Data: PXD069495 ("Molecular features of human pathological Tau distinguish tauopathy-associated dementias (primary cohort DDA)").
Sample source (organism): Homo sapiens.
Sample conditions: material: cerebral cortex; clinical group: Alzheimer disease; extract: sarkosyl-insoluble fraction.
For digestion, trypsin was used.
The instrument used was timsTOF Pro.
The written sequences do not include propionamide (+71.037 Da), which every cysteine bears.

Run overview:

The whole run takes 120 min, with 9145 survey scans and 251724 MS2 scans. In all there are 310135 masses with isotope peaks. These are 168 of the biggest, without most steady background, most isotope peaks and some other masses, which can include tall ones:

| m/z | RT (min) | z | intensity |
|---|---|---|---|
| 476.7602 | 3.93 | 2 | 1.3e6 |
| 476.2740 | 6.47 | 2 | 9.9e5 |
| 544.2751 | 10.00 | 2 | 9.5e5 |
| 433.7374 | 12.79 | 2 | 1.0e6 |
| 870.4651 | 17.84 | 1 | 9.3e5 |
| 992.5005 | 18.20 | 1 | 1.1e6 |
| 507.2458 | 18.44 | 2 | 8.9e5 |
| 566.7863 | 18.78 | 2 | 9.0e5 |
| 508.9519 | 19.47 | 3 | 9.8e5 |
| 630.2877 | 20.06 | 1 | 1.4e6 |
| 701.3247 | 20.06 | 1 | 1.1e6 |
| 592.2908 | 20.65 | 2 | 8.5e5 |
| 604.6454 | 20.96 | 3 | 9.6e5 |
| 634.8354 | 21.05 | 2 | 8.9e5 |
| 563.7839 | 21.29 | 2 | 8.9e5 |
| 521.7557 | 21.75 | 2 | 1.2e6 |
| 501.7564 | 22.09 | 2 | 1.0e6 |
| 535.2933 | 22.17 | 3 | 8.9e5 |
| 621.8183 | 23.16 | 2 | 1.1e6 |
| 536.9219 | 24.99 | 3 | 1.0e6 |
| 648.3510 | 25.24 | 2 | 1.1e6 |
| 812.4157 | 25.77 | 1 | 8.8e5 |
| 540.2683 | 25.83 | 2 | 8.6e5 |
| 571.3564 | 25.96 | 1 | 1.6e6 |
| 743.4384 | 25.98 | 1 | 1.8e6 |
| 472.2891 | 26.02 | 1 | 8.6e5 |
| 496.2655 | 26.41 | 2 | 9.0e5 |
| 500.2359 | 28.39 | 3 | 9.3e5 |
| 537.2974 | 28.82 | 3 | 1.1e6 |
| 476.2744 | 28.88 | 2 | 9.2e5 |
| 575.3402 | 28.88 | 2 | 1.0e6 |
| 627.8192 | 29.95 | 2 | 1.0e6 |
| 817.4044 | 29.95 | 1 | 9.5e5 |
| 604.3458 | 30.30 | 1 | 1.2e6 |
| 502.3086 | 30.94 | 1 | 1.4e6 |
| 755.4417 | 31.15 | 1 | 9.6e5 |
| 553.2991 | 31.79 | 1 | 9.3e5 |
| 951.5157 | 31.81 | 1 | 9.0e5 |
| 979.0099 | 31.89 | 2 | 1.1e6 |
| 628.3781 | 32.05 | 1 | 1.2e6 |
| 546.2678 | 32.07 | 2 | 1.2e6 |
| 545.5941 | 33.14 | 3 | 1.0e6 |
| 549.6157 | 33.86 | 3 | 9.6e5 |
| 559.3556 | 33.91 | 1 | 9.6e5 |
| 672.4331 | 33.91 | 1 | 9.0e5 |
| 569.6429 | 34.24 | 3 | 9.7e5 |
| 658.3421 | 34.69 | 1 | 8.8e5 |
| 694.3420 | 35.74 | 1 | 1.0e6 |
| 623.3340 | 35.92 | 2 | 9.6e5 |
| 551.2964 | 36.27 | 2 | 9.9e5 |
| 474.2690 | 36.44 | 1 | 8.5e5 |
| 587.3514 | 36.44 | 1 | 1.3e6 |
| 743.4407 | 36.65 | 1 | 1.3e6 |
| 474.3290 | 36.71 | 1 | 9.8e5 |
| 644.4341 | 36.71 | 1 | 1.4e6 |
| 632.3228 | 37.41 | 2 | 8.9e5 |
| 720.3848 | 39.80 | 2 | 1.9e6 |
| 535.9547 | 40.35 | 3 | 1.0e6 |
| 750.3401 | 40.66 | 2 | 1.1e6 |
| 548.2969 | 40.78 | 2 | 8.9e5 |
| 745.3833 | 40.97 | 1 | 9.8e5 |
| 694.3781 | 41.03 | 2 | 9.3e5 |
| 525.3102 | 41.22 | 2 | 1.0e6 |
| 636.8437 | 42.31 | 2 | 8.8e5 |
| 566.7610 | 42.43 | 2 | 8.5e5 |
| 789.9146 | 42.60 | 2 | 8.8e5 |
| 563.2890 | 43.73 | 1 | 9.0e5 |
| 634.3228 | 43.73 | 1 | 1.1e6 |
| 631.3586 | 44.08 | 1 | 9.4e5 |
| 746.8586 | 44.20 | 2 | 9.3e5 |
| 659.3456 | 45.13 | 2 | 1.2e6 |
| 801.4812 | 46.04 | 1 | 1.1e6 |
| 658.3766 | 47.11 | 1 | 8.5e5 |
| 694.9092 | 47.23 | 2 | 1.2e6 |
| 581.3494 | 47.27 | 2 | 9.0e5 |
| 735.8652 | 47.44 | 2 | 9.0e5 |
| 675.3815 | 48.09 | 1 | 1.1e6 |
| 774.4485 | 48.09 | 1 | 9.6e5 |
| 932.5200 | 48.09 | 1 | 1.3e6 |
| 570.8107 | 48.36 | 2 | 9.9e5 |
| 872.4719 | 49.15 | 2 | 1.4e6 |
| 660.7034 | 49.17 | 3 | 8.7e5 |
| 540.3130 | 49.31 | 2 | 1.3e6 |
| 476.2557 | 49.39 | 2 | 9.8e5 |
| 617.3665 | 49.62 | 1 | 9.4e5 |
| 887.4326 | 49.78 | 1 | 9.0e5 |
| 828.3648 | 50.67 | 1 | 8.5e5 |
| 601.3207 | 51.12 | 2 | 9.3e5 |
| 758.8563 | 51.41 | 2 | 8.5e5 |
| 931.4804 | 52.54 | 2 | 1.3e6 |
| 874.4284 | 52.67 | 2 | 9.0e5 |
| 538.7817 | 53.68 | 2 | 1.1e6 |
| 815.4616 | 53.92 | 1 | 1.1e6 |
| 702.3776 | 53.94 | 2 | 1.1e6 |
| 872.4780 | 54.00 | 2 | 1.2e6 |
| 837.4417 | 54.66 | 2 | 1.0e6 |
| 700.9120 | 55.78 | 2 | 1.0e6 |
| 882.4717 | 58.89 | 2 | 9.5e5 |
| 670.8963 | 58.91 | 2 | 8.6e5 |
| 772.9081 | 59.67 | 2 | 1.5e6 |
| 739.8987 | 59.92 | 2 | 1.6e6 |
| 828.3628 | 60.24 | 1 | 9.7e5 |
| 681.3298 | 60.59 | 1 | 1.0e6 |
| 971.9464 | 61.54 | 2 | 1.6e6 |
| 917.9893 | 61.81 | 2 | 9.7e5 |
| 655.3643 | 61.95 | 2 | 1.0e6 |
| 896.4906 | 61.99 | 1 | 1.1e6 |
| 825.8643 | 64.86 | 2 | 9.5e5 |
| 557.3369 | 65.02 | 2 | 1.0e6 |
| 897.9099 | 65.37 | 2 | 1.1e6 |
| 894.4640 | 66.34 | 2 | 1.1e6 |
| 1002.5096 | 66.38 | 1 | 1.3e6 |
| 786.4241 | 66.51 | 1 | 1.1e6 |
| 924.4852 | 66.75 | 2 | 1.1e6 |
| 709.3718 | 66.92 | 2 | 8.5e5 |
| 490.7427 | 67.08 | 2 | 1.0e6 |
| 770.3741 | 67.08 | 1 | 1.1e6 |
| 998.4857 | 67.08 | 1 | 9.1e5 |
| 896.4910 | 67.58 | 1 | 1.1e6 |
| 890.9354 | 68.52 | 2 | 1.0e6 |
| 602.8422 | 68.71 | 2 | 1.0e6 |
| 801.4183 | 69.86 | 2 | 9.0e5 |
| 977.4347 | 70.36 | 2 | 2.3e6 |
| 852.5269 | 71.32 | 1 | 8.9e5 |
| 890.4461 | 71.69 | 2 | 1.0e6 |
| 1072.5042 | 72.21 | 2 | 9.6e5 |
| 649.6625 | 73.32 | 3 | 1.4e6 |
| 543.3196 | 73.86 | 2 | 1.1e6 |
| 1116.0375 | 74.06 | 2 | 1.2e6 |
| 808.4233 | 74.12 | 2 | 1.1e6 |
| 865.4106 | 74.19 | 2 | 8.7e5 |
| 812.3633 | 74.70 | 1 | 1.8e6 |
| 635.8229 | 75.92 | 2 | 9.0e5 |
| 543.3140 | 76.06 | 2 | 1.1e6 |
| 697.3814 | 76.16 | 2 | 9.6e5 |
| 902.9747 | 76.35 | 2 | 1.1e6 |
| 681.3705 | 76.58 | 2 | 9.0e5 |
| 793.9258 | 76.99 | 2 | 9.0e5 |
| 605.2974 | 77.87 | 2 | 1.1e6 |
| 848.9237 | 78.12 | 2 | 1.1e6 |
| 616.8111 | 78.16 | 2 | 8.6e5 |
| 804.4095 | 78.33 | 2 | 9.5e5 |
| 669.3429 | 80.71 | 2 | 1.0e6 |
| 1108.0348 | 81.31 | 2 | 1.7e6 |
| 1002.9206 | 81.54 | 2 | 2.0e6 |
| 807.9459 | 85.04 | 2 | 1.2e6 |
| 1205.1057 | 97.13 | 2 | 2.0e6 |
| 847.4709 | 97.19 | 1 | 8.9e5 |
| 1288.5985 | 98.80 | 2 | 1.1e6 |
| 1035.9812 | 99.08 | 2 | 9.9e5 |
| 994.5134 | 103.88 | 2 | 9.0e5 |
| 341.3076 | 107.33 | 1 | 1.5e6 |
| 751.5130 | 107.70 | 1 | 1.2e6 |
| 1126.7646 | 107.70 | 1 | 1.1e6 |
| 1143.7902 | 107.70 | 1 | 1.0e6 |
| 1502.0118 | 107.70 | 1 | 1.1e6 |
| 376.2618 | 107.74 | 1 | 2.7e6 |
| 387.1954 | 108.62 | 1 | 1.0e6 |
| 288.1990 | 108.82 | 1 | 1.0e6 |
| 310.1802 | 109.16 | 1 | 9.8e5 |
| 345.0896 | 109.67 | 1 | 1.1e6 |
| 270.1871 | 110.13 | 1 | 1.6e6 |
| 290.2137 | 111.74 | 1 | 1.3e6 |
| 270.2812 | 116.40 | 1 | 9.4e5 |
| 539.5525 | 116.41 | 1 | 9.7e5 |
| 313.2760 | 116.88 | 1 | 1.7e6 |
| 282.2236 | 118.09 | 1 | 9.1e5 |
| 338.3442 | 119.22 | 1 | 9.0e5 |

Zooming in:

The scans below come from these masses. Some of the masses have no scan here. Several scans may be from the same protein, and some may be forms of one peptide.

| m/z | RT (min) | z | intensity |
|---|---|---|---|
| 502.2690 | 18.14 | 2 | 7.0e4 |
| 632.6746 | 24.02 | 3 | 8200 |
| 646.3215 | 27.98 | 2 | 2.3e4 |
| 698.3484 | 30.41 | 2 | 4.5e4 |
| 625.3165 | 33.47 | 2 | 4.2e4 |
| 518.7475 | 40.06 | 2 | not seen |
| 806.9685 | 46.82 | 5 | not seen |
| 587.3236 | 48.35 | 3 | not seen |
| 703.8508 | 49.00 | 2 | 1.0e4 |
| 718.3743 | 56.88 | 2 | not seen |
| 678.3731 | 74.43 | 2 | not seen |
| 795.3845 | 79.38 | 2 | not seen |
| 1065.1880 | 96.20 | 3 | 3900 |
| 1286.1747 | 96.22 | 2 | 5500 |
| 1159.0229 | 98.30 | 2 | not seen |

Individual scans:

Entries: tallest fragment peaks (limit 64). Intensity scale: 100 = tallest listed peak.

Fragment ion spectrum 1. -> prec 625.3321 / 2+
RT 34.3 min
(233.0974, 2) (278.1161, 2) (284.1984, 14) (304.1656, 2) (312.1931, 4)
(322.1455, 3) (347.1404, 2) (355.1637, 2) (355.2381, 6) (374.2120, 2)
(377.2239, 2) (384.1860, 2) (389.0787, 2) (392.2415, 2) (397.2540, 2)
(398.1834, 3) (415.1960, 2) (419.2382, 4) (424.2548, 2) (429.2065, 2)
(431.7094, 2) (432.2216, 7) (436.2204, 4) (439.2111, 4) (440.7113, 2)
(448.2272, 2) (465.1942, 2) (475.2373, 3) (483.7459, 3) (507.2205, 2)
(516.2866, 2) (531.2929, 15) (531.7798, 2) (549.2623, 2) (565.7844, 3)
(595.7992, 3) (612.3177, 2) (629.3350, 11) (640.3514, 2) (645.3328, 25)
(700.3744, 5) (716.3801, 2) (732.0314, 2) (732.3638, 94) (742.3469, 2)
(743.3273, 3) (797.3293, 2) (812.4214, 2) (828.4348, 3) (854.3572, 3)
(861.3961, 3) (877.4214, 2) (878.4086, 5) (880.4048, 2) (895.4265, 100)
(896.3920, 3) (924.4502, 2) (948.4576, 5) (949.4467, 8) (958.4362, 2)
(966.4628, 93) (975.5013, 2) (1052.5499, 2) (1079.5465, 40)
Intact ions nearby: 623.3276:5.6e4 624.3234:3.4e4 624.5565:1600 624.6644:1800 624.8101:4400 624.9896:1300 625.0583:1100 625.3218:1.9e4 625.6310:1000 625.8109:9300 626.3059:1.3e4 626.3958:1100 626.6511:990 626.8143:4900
Suggested sequence: AVLAYSNVQER
Est. probability: 99%
Source protein: Protein cereblon (CRBN, Q96SW2)
Identified fragments:
895.4265,y7
732.3638,y6
966.4628,y8
1079.5465,y9
645.3328,y5
531.2929,y4
284.1984,b3
949.4467,y8-NH3
432.2216,y3
355.2381,b4
948.4576,y8-H2O
878.4086,y7-NH3
439.2111,y7-H2O²⁺
877.4214,y7-H2O
415.1960,y3-NH3
304.1656,y2

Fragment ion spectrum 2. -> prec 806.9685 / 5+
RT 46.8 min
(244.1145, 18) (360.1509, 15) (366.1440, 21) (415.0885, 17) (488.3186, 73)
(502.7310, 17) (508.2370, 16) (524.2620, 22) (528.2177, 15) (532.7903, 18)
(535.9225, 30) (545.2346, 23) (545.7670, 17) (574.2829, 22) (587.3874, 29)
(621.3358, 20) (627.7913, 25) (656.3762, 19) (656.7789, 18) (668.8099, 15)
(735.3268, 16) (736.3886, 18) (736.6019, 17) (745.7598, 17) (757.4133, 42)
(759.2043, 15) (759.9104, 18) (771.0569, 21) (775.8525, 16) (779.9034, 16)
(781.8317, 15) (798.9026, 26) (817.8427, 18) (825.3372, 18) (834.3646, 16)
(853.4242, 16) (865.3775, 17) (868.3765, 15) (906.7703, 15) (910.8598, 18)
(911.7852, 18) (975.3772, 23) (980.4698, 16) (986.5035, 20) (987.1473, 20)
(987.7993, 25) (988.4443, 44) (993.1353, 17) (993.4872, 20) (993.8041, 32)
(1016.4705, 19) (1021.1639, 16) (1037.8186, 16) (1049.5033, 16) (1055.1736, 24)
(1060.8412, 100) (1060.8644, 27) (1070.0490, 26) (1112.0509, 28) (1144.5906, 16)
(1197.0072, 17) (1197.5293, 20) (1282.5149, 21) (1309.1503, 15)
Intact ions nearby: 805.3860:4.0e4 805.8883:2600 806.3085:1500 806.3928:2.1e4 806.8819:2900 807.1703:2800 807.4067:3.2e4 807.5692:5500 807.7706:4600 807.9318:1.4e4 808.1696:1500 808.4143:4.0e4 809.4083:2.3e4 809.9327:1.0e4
Suggested sequence: no confident match

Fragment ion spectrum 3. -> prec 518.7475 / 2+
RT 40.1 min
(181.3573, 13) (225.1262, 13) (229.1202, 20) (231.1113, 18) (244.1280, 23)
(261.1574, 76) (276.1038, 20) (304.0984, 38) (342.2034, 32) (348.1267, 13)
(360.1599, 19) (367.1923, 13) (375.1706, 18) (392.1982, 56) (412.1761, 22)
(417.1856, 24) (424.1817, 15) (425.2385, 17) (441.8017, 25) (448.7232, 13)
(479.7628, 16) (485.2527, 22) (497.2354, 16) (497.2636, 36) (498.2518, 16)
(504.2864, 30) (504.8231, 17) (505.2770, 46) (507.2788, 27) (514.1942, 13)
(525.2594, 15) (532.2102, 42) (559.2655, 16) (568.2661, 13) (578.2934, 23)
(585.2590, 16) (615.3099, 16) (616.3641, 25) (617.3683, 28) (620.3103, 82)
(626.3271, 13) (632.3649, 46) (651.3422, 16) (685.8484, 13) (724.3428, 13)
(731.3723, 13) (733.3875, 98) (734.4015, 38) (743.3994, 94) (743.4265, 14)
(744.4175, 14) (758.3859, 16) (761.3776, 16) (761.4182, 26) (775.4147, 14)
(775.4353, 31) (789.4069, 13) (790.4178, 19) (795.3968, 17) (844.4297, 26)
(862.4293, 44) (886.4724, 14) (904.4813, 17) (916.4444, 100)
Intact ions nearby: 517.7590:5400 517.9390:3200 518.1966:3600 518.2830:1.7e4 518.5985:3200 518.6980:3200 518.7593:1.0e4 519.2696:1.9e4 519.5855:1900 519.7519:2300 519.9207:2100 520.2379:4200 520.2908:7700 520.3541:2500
Suggested sequence: CELDIMNK
Est. probability: 99%
Source protein: Protein cereblon (CRBN, Q96SW2)
Identified fragments:
733.3875,y6
620.3103,y5
261.1574,y2
392.1982,y3
505.2770,y4
862.4293,y7
532.2102,b4
304.0984,b2
342.2034,internal LDI
844.4297,y7-H2O
417.1856,b3
244.1280,y2-NH3
276.1038,a2
360.1599,internal DIM
375.1706,y3-NH3
367.1923,y6²⁺
514.1942,b4-H2O

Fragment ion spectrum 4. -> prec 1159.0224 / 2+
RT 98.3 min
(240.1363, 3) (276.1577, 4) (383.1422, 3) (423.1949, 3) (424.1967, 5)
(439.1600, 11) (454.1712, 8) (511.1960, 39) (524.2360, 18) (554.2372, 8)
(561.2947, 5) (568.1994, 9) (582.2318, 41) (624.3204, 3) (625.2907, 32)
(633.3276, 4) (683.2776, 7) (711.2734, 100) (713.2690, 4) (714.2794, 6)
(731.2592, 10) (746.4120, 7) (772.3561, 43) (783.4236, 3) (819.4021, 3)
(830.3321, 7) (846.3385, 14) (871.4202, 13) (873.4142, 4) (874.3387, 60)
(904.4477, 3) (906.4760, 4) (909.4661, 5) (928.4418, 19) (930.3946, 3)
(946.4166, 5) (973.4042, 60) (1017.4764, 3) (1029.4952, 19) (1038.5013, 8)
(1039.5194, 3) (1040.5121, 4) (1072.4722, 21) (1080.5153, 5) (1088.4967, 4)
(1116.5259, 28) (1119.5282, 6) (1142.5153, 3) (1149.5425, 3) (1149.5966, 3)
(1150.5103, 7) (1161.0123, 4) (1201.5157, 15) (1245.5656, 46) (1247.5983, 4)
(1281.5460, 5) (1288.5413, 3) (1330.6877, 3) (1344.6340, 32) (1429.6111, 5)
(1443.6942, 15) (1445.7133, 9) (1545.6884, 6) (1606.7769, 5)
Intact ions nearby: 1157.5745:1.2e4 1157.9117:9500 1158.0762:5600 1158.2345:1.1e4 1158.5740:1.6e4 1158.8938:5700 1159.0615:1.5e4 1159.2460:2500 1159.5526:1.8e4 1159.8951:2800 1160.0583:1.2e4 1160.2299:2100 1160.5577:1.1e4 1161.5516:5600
Suggested sequence: not identified

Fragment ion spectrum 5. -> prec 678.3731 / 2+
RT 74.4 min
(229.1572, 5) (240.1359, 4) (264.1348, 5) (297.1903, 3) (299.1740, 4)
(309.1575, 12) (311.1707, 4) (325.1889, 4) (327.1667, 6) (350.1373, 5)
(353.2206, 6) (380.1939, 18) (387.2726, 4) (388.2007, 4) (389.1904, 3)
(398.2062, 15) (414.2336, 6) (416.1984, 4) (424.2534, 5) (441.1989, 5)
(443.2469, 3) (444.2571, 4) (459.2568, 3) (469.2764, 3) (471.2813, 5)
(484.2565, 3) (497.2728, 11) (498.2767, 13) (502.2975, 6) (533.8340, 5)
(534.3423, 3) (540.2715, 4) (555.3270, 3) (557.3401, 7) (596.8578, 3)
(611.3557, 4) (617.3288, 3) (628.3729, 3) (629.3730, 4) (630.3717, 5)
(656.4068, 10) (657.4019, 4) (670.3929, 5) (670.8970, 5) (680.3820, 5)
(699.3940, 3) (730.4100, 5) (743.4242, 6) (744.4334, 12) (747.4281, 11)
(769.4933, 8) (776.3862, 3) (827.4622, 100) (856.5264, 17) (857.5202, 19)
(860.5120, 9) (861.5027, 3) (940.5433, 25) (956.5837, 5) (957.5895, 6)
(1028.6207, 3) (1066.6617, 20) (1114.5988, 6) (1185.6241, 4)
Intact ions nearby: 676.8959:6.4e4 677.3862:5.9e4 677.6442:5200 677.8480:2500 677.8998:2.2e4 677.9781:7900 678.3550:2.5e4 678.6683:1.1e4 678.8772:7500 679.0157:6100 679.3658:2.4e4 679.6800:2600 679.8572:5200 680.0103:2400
Suggested sequence: VAACLPIDDVLR
Est. probability: 99%
Source protein: Protein cereblon (CRBN, Q96SW2)
Identified fragments:
827.4622,y7
940.5433,y8
498.2767,internal CLPI
414.2336,y7²⁺
1114.5988,y9
502.2975,y4
730.4100,y6
441.1989,internal PIDD
387.2726,y3
1185.6241,y10
416.1984,b4
388.2007,a4
617.3288,y5

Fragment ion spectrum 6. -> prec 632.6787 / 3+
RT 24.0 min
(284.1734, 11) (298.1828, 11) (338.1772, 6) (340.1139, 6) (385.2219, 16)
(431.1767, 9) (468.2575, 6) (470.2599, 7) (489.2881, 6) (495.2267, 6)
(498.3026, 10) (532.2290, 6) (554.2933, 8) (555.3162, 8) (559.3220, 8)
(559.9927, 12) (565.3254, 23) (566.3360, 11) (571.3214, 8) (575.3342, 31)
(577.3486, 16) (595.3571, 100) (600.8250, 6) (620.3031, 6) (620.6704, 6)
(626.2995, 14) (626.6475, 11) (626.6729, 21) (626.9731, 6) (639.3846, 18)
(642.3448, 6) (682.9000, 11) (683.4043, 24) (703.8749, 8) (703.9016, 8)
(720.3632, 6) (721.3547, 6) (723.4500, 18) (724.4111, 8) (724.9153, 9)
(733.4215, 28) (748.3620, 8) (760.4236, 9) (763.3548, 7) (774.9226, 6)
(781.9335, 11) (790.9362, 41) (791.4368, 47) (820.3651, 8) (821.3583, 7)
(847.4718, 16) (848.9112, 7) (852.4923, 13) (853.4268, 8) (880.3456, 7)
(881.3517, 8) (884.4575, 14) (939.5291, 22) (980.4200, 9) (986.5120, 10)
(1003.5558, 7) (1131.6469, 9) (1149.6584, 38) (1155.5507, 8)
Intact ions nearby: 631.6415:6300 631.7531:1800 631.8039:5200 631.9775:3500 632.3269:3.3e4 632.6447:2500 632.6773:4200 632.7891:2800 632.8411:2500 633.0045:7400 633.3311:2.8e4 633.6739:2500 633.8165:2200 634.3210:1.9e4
Suggested sequence: SDLDTSKPLSEKPITHK
Est. probability: 99%
Source protein: Solute carrier family 12 member 2 (SLC12A2, P55011)
Identified fragments:
595.3571,y5
791.4368,y14²⁺ 13C
790.9362,y14²⁺
1149.6584,y10
575.3342,y10²⁺
733.4215,y13²⁺
939.5291,y8
626.6729,precursor-H2O³⁺
639.3846,y11²⁺
723.4500,y6
577.3486,y5-H2O
385.2219,y3
847.4718,y15²⁺
852.4923,y7
682.9000,y12²⁺
566.3360,y10-H2O²⁺
781.9335,y14-H2O²⁺
284.1734,y2
298.1828,y5²⁺
498.3026,y4
431.1767,b4
1131.6469,y10-H2O
724.9153,y13-NH3²⁺
724.4111,y13-H2O²⁺
1155.5507,b11-H2O
555.3162,internal PLSEK
470.2599,y8²⁺
532.2290,b5

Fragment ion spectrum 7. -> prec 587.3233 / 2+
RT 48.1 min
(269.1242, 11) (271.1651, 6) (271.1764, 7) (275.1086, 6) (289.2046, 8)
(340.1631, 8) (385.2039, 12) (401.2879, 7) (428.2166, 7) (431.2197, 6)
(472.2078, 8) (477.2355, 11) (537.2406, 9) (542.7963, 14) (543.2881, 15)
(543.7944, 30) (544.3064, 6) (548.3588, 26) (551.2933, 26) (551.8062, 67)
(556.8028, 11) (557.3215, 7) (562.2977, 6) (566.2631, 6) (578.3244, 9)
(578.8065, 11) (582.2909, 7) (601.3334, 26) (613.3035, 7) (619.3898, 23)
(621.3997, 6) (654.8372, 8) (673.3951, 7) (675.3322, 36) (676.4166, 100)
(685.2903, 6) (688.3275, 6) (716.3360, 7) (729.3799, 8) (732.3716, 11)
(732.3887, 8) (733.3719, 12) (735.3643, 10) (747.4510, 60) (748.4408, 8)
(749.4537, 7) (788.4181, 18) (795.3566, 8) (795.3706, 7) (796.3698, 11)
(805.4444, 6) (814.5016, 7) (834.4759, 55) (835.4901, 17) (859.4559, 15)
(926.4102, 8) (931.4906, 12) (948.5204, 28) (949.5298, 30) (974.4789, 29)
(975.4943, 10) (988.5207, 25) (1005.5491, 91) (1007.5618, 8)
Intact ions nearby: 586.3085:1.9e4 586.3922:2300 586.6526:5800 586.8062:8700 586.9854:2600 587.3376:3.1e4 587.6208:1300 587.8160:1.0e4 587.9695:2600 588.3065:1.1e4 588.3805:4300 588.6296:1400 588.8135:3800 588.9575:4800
Suggested sequence: APGNSAGAFLIR
Est. probability: 99%
Source protein: Tyrosine-protein kinase Lyn (LYN, P07948)
Identified fragments:
676.4166,y6
1005.5491,y10
551.8062,y11²⁺
747.4510,y7
834.4759,y8
949.5298,y9 13C
948.5204,y9
548.3588,y4
988.5207,y10-NH3
619.3898,y5
543.2881,y11-NH3²⁺
542.7963,y11-H2O²⁺
931.4906,y9-NH3
269.1242,internal PGN
578.8065,precursor-NH3²⁺
578.3244,precursor-H2O²⁺
537.2406,b7-H2O
340.1631,b4
271.1764,y2-NH3
401.2879,y3

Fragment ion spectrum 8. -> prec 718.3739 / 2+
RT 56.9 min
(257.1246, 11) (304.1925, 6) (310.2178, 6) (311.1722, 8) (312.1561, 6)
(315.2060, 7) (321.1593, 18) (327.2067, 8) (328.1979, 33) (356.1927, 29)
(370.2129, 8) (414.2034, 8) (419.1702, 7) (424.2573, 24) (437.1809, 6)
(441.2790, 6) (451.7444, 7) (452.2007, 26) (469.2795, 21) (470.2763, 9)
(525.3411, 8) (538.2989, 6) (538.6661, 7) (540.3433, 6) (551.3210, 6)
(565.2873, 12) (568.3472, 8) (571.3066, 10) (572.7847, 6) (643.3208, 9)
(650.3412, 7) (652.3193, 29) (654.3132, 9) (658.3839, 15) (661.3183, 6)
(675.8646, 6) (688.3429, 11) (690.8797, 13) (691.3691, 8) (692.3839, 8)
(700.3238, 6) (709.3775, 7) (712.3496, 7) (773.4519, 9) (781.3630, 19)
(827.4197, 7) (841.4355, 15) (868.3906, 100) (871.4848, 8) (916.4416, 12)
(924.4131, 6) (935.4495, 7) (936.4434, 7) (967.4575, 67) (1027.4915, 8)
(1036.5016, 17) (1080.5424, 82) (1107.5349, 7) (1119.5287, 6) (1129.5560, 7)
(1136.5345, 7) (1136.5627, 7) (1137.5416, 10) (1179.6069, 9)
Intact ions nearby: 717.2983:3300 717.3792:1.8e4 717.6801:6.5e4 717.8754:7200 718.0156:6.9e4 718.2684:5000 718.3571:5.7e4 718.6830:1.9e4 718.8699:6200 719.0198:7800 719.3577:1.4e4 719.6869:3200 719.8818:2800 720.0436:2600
Suggested sequence: AANVLVSESLMCK
Est. probability: 99%
Source protein: Tyrosine-protein kinase Lyn (LYN, P07948)
Identified fragments:
868.3906,y7
1080.5424,y9
967.4575,y8
328.1979,a4
356.1927,b4
652.3193,y5
452.2007,y3
469.2795,b5
781.3630,y6
321.1593,y2
565.2873,y4
257.1246,b3
1179.6069,y10
568.3472,b6
441.2790,a5
551.3210,b6-NH3

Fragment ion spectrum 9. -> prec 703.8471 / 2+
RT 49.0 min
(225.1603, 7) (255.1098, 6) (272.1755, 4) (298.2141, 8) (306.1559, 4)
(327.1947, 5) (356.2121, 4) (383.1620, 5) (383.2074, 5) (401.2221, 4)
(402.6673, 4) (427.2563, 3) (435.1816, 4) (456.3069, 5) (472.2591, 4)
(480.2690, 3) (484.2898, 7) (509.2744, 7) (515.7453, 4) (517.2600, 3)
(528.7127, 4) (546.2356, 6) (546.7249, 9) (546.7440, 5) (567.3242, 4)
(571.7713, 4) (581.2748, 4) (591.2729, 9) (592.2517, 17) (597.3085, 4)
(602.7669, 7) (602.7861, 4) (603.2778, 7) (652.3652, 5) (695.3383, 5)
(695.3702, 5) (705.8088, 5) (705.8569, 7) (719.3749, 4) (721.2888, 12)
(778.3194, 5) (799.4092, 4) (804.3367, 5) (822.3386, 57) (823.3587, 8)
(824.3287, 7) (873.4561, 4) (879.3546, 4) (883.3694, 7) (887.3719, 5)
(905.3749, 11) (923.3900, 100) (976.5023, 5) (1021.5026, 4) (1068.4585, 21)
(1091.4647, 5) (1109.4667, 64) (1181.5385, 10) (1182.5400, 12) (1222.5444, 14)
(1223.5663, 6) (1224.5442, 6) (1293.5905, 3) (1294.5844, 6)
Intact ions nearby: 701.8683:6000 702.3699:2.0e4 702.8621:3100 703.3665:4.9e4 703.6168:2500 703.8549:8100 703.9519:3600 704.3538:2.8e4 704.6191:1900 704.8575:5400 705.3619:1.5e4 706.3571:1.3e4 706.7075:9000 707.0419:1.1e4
Suggested sequence: IAIWTTECENR
Est. probability: 99%
Source protein: Eukaryotic translation initiation factor 4E (EIF4E, P06730)
Identified fragments:
923.3900,y7
1109.4667,y8
822.3386,y6
592.2517,y4
1222.5444,y9
721.2888,y5
905.3749,y7-H2O
546.7249,y8-NH3²⁺
298.2141,b3
602.7669,y9-H2O²⁺
484.2898,b4
546.2356,y8-H2O²⁺
695.3383,precursor-NH3²⁺
1091.4647,y8-H2O
804.3367,y6-H2O
567.3242,b5-H2O
402.6673,y6-H2O²⁺
1293.5905,y10

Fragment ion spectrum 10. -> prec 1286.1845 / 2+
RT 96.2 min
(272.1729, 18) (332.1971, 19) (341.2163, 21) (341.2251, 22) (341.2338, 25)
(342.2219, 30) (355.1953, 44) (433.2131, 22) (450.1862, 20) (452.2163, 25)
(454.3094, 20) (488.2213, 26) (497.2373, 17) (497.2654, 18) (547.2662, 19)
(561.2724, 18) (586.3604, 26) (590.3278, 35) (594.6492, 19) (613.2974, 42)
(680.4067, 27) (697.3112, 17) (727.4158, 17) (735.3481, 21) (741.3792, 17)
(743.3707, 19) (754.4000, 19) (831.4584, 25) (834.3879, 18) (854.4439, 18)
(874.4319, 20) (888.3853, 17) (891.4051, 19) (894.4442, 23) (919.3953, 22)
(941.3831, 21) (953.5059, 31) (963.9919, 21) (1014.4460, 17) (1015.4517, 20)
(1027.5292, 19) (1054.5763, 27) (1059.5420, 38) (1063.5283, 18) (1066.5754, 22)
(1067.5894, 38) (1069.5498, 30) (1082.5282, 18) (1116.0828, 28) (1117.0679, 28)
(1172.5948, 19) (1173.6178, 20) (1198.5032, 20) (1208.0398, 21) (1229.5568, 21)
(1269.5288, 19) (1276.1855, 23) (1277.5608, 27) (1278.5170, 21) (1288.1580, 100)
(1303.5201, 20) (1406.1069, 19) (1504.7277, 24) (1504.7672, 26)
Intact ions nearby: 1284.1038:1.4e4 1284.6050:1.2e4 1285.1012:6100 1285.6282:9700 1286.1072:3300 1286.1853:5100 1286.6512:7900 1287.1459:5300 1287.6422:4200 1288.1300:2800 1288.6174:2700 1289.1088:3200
Suggested sequence: VQILPECVLPSTMSAVQLESLNK via the M+1 peak
Est. probability: 35%
Source protein: Protein cereblon (CRBN, Q96SW2), if the peptide is right
Identified fragments:
953.5059,b8
680.4067,b6
1504.7672,y14
831.4584,y7
1066.5754,b9
341.2163,b3
454.3094,b4
854.4439,b7

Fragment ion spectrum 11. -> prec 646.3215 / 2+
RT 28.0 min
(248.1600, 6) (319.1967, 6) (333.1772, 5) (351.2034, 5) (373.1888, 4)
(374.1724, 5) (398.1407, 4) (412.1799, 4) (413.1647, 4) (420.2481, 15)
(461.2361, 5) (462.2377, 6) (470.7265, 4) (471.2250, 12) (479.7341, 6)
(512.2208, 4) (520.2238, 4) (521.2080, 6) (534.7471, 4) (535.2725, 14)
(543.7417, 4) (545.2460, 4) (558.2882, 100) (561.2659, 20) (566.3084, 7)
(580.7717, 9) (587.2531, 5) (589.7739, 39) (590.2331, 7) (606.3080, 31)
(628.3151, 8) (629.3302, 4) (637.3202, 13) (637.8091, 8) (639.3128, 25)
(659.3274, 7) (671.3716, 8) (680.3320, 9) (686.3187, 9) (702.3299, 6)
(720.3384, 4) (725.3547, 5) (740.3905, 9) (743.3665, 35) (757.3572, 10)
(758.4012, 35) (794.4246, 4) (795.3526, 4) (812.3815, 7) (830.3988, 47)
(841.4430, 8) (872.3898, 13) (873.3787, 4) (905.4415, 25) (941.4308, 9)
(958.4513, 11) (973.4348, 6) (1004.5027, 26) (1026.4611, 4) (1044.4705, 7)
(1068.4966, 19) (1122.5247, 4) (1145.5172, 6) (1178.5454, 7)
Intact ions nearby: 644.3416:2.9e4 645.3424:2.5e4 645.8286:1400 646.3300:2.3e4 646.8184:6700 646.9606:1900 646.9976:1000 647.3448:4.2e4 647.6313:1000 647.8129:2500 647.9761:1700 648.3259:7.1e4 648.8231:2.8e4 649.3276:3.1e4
Suggested sequence: IGYQSHADTATK
Est. probability: 99%
Source protein: Eukaryotic translation initiation factor 4E (EIF4E, P06730)
Identified fragments:
830.3988,y8
589.7739,y11²⁺
743.3665,y7
606.3080,y6
561.2659,y10²⁺
420.2481,y4
535.2725,y5
872.3898,b8
637.3202,precursor-H2O²⁺
471.2250,y9-NH3²⁺
958.4513,y9
757.3572,b7
686.3187,b6
941.4308,y9-NH3
580.7717,y11-H2O²⁺
637.8091,precursor-NH3²⁺
1044.4705,b10
812.3815,y8-H2O
1178.5454,y11
248.1600,y2
1145.5172,b11
973.4348,b9
462.2377,b4
479.7341,y9²⁺
319.1967,y3
725.3547,y7-H2O
470.7265,y9-H2O²⁺
1026.4611,b10-H2O

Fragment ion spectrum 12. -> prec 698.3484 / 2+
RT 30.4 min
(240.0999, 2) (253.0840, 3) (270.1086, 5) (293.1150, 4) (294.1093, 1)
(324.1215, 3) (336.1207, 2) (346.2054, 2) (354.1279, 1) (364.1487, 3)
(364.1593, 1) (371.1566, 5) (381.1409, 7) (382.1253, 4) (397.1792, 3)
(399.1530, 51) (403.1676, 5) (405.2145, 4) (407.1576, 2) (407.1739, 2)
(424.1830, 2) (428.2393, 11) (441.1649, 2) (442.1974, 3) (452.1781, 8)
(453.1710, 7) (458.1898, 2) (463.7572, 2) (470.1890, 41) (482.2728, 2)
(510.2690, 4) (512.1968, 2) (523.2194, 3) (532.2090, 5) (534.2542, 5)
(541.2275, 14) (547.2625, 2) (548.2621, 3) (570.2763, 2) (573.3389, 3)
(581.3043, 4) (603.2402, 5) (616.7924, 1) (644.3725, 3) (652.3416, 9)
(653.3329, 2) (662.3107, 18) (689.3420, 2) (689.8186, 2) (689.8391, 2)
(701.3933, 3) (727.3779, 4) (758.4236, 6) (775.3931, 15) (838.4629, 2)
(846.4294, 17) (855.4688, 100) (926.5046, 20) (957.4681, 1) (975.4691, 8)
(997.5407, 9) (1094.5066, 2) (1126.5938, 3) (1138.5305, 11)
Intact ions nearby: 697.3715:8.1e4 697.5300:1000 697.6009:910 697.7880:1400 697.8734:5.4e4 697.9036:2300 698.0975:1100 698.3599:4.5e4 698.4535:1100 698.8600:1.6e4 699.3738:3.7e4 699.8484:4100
Suggested sequence: DEGPAAAGDGLGRPL
Est. probability: 30%
Source protein: Solute carrier family 12 member 2 (SLC12A2, P55011), if the peptide is right
Identified fragments:
855.4688,y9
399.1530,b4
470.1890,b5
926.5046,y10
541.2275,b6
428.2393,y9²⁺
997.5407,y11
452.1781,b5-H2O
381.1409,b4-H2O
371.1566,a4
523.2194,b6-H2O
442.1974,a5
463.7572,y10²⁺
689.8391,precursor-NH3²⁺
689.3420,precursor-H2O²⁺

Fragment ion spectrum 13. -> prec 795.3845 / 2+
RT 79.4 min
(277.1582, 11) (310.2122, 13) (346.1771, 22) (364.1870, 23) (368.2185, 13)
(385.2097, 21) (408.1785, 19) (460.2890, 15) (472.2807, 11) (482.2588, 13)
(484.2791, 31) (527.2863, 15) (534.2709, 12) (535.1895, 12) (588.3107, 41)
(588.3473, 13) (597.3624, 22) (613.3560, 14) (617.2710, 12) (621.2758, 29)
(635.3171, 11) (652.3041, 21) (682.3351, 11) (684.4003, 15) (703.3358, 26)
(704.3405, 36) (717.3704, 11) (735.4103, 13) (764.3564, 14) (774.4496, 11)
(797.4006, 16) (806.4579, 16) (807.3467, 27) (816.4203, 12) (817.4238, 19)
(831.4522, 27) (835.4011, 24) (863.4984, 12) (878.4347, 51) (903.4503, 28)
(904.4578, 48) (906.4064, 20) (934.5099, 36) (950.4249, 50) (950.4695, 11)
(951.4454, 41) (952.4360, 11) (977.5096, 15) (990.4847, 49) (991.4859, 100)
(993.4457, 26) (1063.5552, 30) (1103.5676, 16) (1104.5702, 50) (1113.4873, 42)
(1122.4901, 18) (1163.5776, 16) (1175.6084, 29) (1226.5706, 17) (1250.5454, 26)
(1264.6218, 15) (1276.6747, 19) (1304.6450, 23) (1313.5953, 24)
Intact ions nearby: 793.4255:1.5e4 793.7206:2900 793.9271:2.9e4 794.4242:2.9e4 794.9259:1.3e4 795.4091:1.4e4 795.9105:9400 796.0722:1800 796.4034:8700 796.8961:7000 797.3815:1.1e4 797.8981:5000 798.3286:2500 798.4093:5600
Suggested sequence: LYSLYDAETLMDR
Est. probability: 99%
Source protein: Protein cereblon (CRBN, Q96SW2)
Identified fragments:
950.4249,y8
1113.4873,y9
1313.5953,y11
835.4011,y7
364.1870,b3
346.1771,b3-H2O
1226.5706,y10
764.3564,y6
534.2709,y4
277.1582,b2
635.3171,y5

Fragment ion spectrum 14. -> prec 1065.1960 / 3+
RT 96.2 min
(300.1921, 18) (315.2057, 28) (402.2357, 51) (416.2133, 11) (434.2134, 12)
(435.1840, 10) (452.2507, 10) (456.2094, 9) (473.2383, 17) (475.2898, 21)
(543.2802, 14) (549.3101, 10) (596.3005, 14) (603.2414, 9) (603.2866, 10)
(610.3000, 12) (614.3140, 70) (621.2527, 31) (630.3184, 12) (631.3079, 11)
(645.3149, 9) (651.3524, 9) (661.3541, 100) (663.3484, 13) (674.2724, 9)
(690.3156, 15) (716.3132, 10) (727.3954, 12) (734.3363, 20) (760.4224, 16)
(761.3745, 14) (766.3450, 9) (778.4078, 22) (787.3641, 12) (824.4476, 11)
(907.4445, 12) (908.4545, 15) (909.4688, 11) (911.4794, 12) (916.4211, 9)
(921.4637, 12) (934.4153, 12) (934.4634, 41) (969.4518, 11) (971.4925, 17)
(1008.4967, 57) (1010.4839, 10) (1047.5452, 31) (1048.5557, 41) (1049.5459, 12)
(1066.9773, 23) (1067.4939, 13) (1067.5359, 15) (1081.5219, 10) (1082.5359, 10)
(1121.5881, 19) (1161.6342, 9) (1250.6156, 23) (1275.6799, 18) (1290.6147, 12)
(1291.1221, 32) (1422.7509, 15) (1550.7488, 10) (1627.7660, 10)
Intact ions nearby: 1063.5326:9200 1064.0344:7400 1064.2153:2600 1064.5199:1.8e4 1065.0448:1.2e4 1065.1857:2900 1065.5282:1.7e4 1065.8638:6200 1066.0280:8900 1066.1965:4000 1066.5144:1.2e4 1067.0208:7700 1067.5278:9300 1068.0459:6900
Suggested sequence: SLVQDAPLSDCTETIEGLELTEQTFSPAK
Est. probability: 90%
Source protein: Isoform 4 of Alpha-adducin (ADD1, P35611-4)
Identified fragments:
614.3140,b6
1008.4967,y9
402.2357,y4
1291.1221,y23²⁺ 13C
315.2057,y3
1250.6156,y11
778.4078,y7
1121.5881,y10
300.1921,b3
596.3005,b6-H2O
761.3745,y7-NH3
543.2802,b5
911.4794,b9
1290.6147,y23²⁺
907.4445,y8
824.4476,b8
1627.7660,b15-NH3
549.3101,y5
Looks chimeric with: SVTQGFSFNILCVGETGIGK [z=2] - b4 416.2133, b5 473.2383, y5 475.2898, y7 661.3541, y8 760.4224, y9 934.4634, y10 1047.5452

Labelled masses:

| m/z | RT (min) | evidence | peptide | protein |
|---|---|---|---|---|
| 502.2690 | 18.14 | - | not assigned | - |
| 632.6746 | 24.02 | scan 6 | SDLDTSKPLSEKPITHK | SLC12A2 |
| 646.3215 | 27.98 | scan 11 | IGYQSHADTATK | EIF4E |
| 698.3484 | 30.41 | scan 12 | DEGPAAAGDGLGRPL (only a guess) | SLC12A2, if the peptide is right |
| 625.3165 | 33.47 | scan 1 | AVLAYSNVQER | CRBN |
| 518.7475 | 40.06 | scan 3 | CELDIMNK | CRBN |
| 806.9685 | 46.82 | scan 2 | not assigned | - |
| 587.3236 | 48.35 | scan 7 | APGNSAGAFLIR | LYN |
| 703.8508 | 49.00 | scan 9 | IAIWTTECENR | EIF4E |
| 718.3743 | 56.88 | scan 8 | AANVLVSESLMCK | LYN |
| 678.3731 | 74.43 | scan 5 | VAACLPIDDVLR | CRBN |
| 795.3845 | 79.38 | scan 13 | LYSLYDAETLMDR | CRBN |
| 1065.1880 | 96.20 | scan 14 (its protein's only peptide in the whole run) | SLVQDAPLSDCTETIEGLELTEQTFSPAK | ADD1 (rests on one peptide) |
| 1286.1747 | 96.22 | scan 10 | VQILPECVLPSTMSAVQLESLNK via the M+1 peak (only a guess) | CRBN, if the peptide is right |
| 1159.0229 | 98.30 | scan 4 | not assigned | - |

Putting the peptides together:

- Scans 1, 3, 5 and 13: 4 peptides of Protein cereblon (CRBN, Q96SW2). These scans cover residues 121-131, 244-256, 284-295 and 310-317 of its 442 residues. Scan 10 may belong here too.
- Scans 7 and 8: 2 peptides of Tyrosine-protein kinase Lyn (LYN, P07948). These scans cover residues 145-156 and 370-382 of its 512 residues.
- Scans 9 and 11: 2 peptides of Eukaryotic translation initiation factor 4E (EIF4E, P06730). These scans cover residues 163-173 and 195-206 of its 217 residues.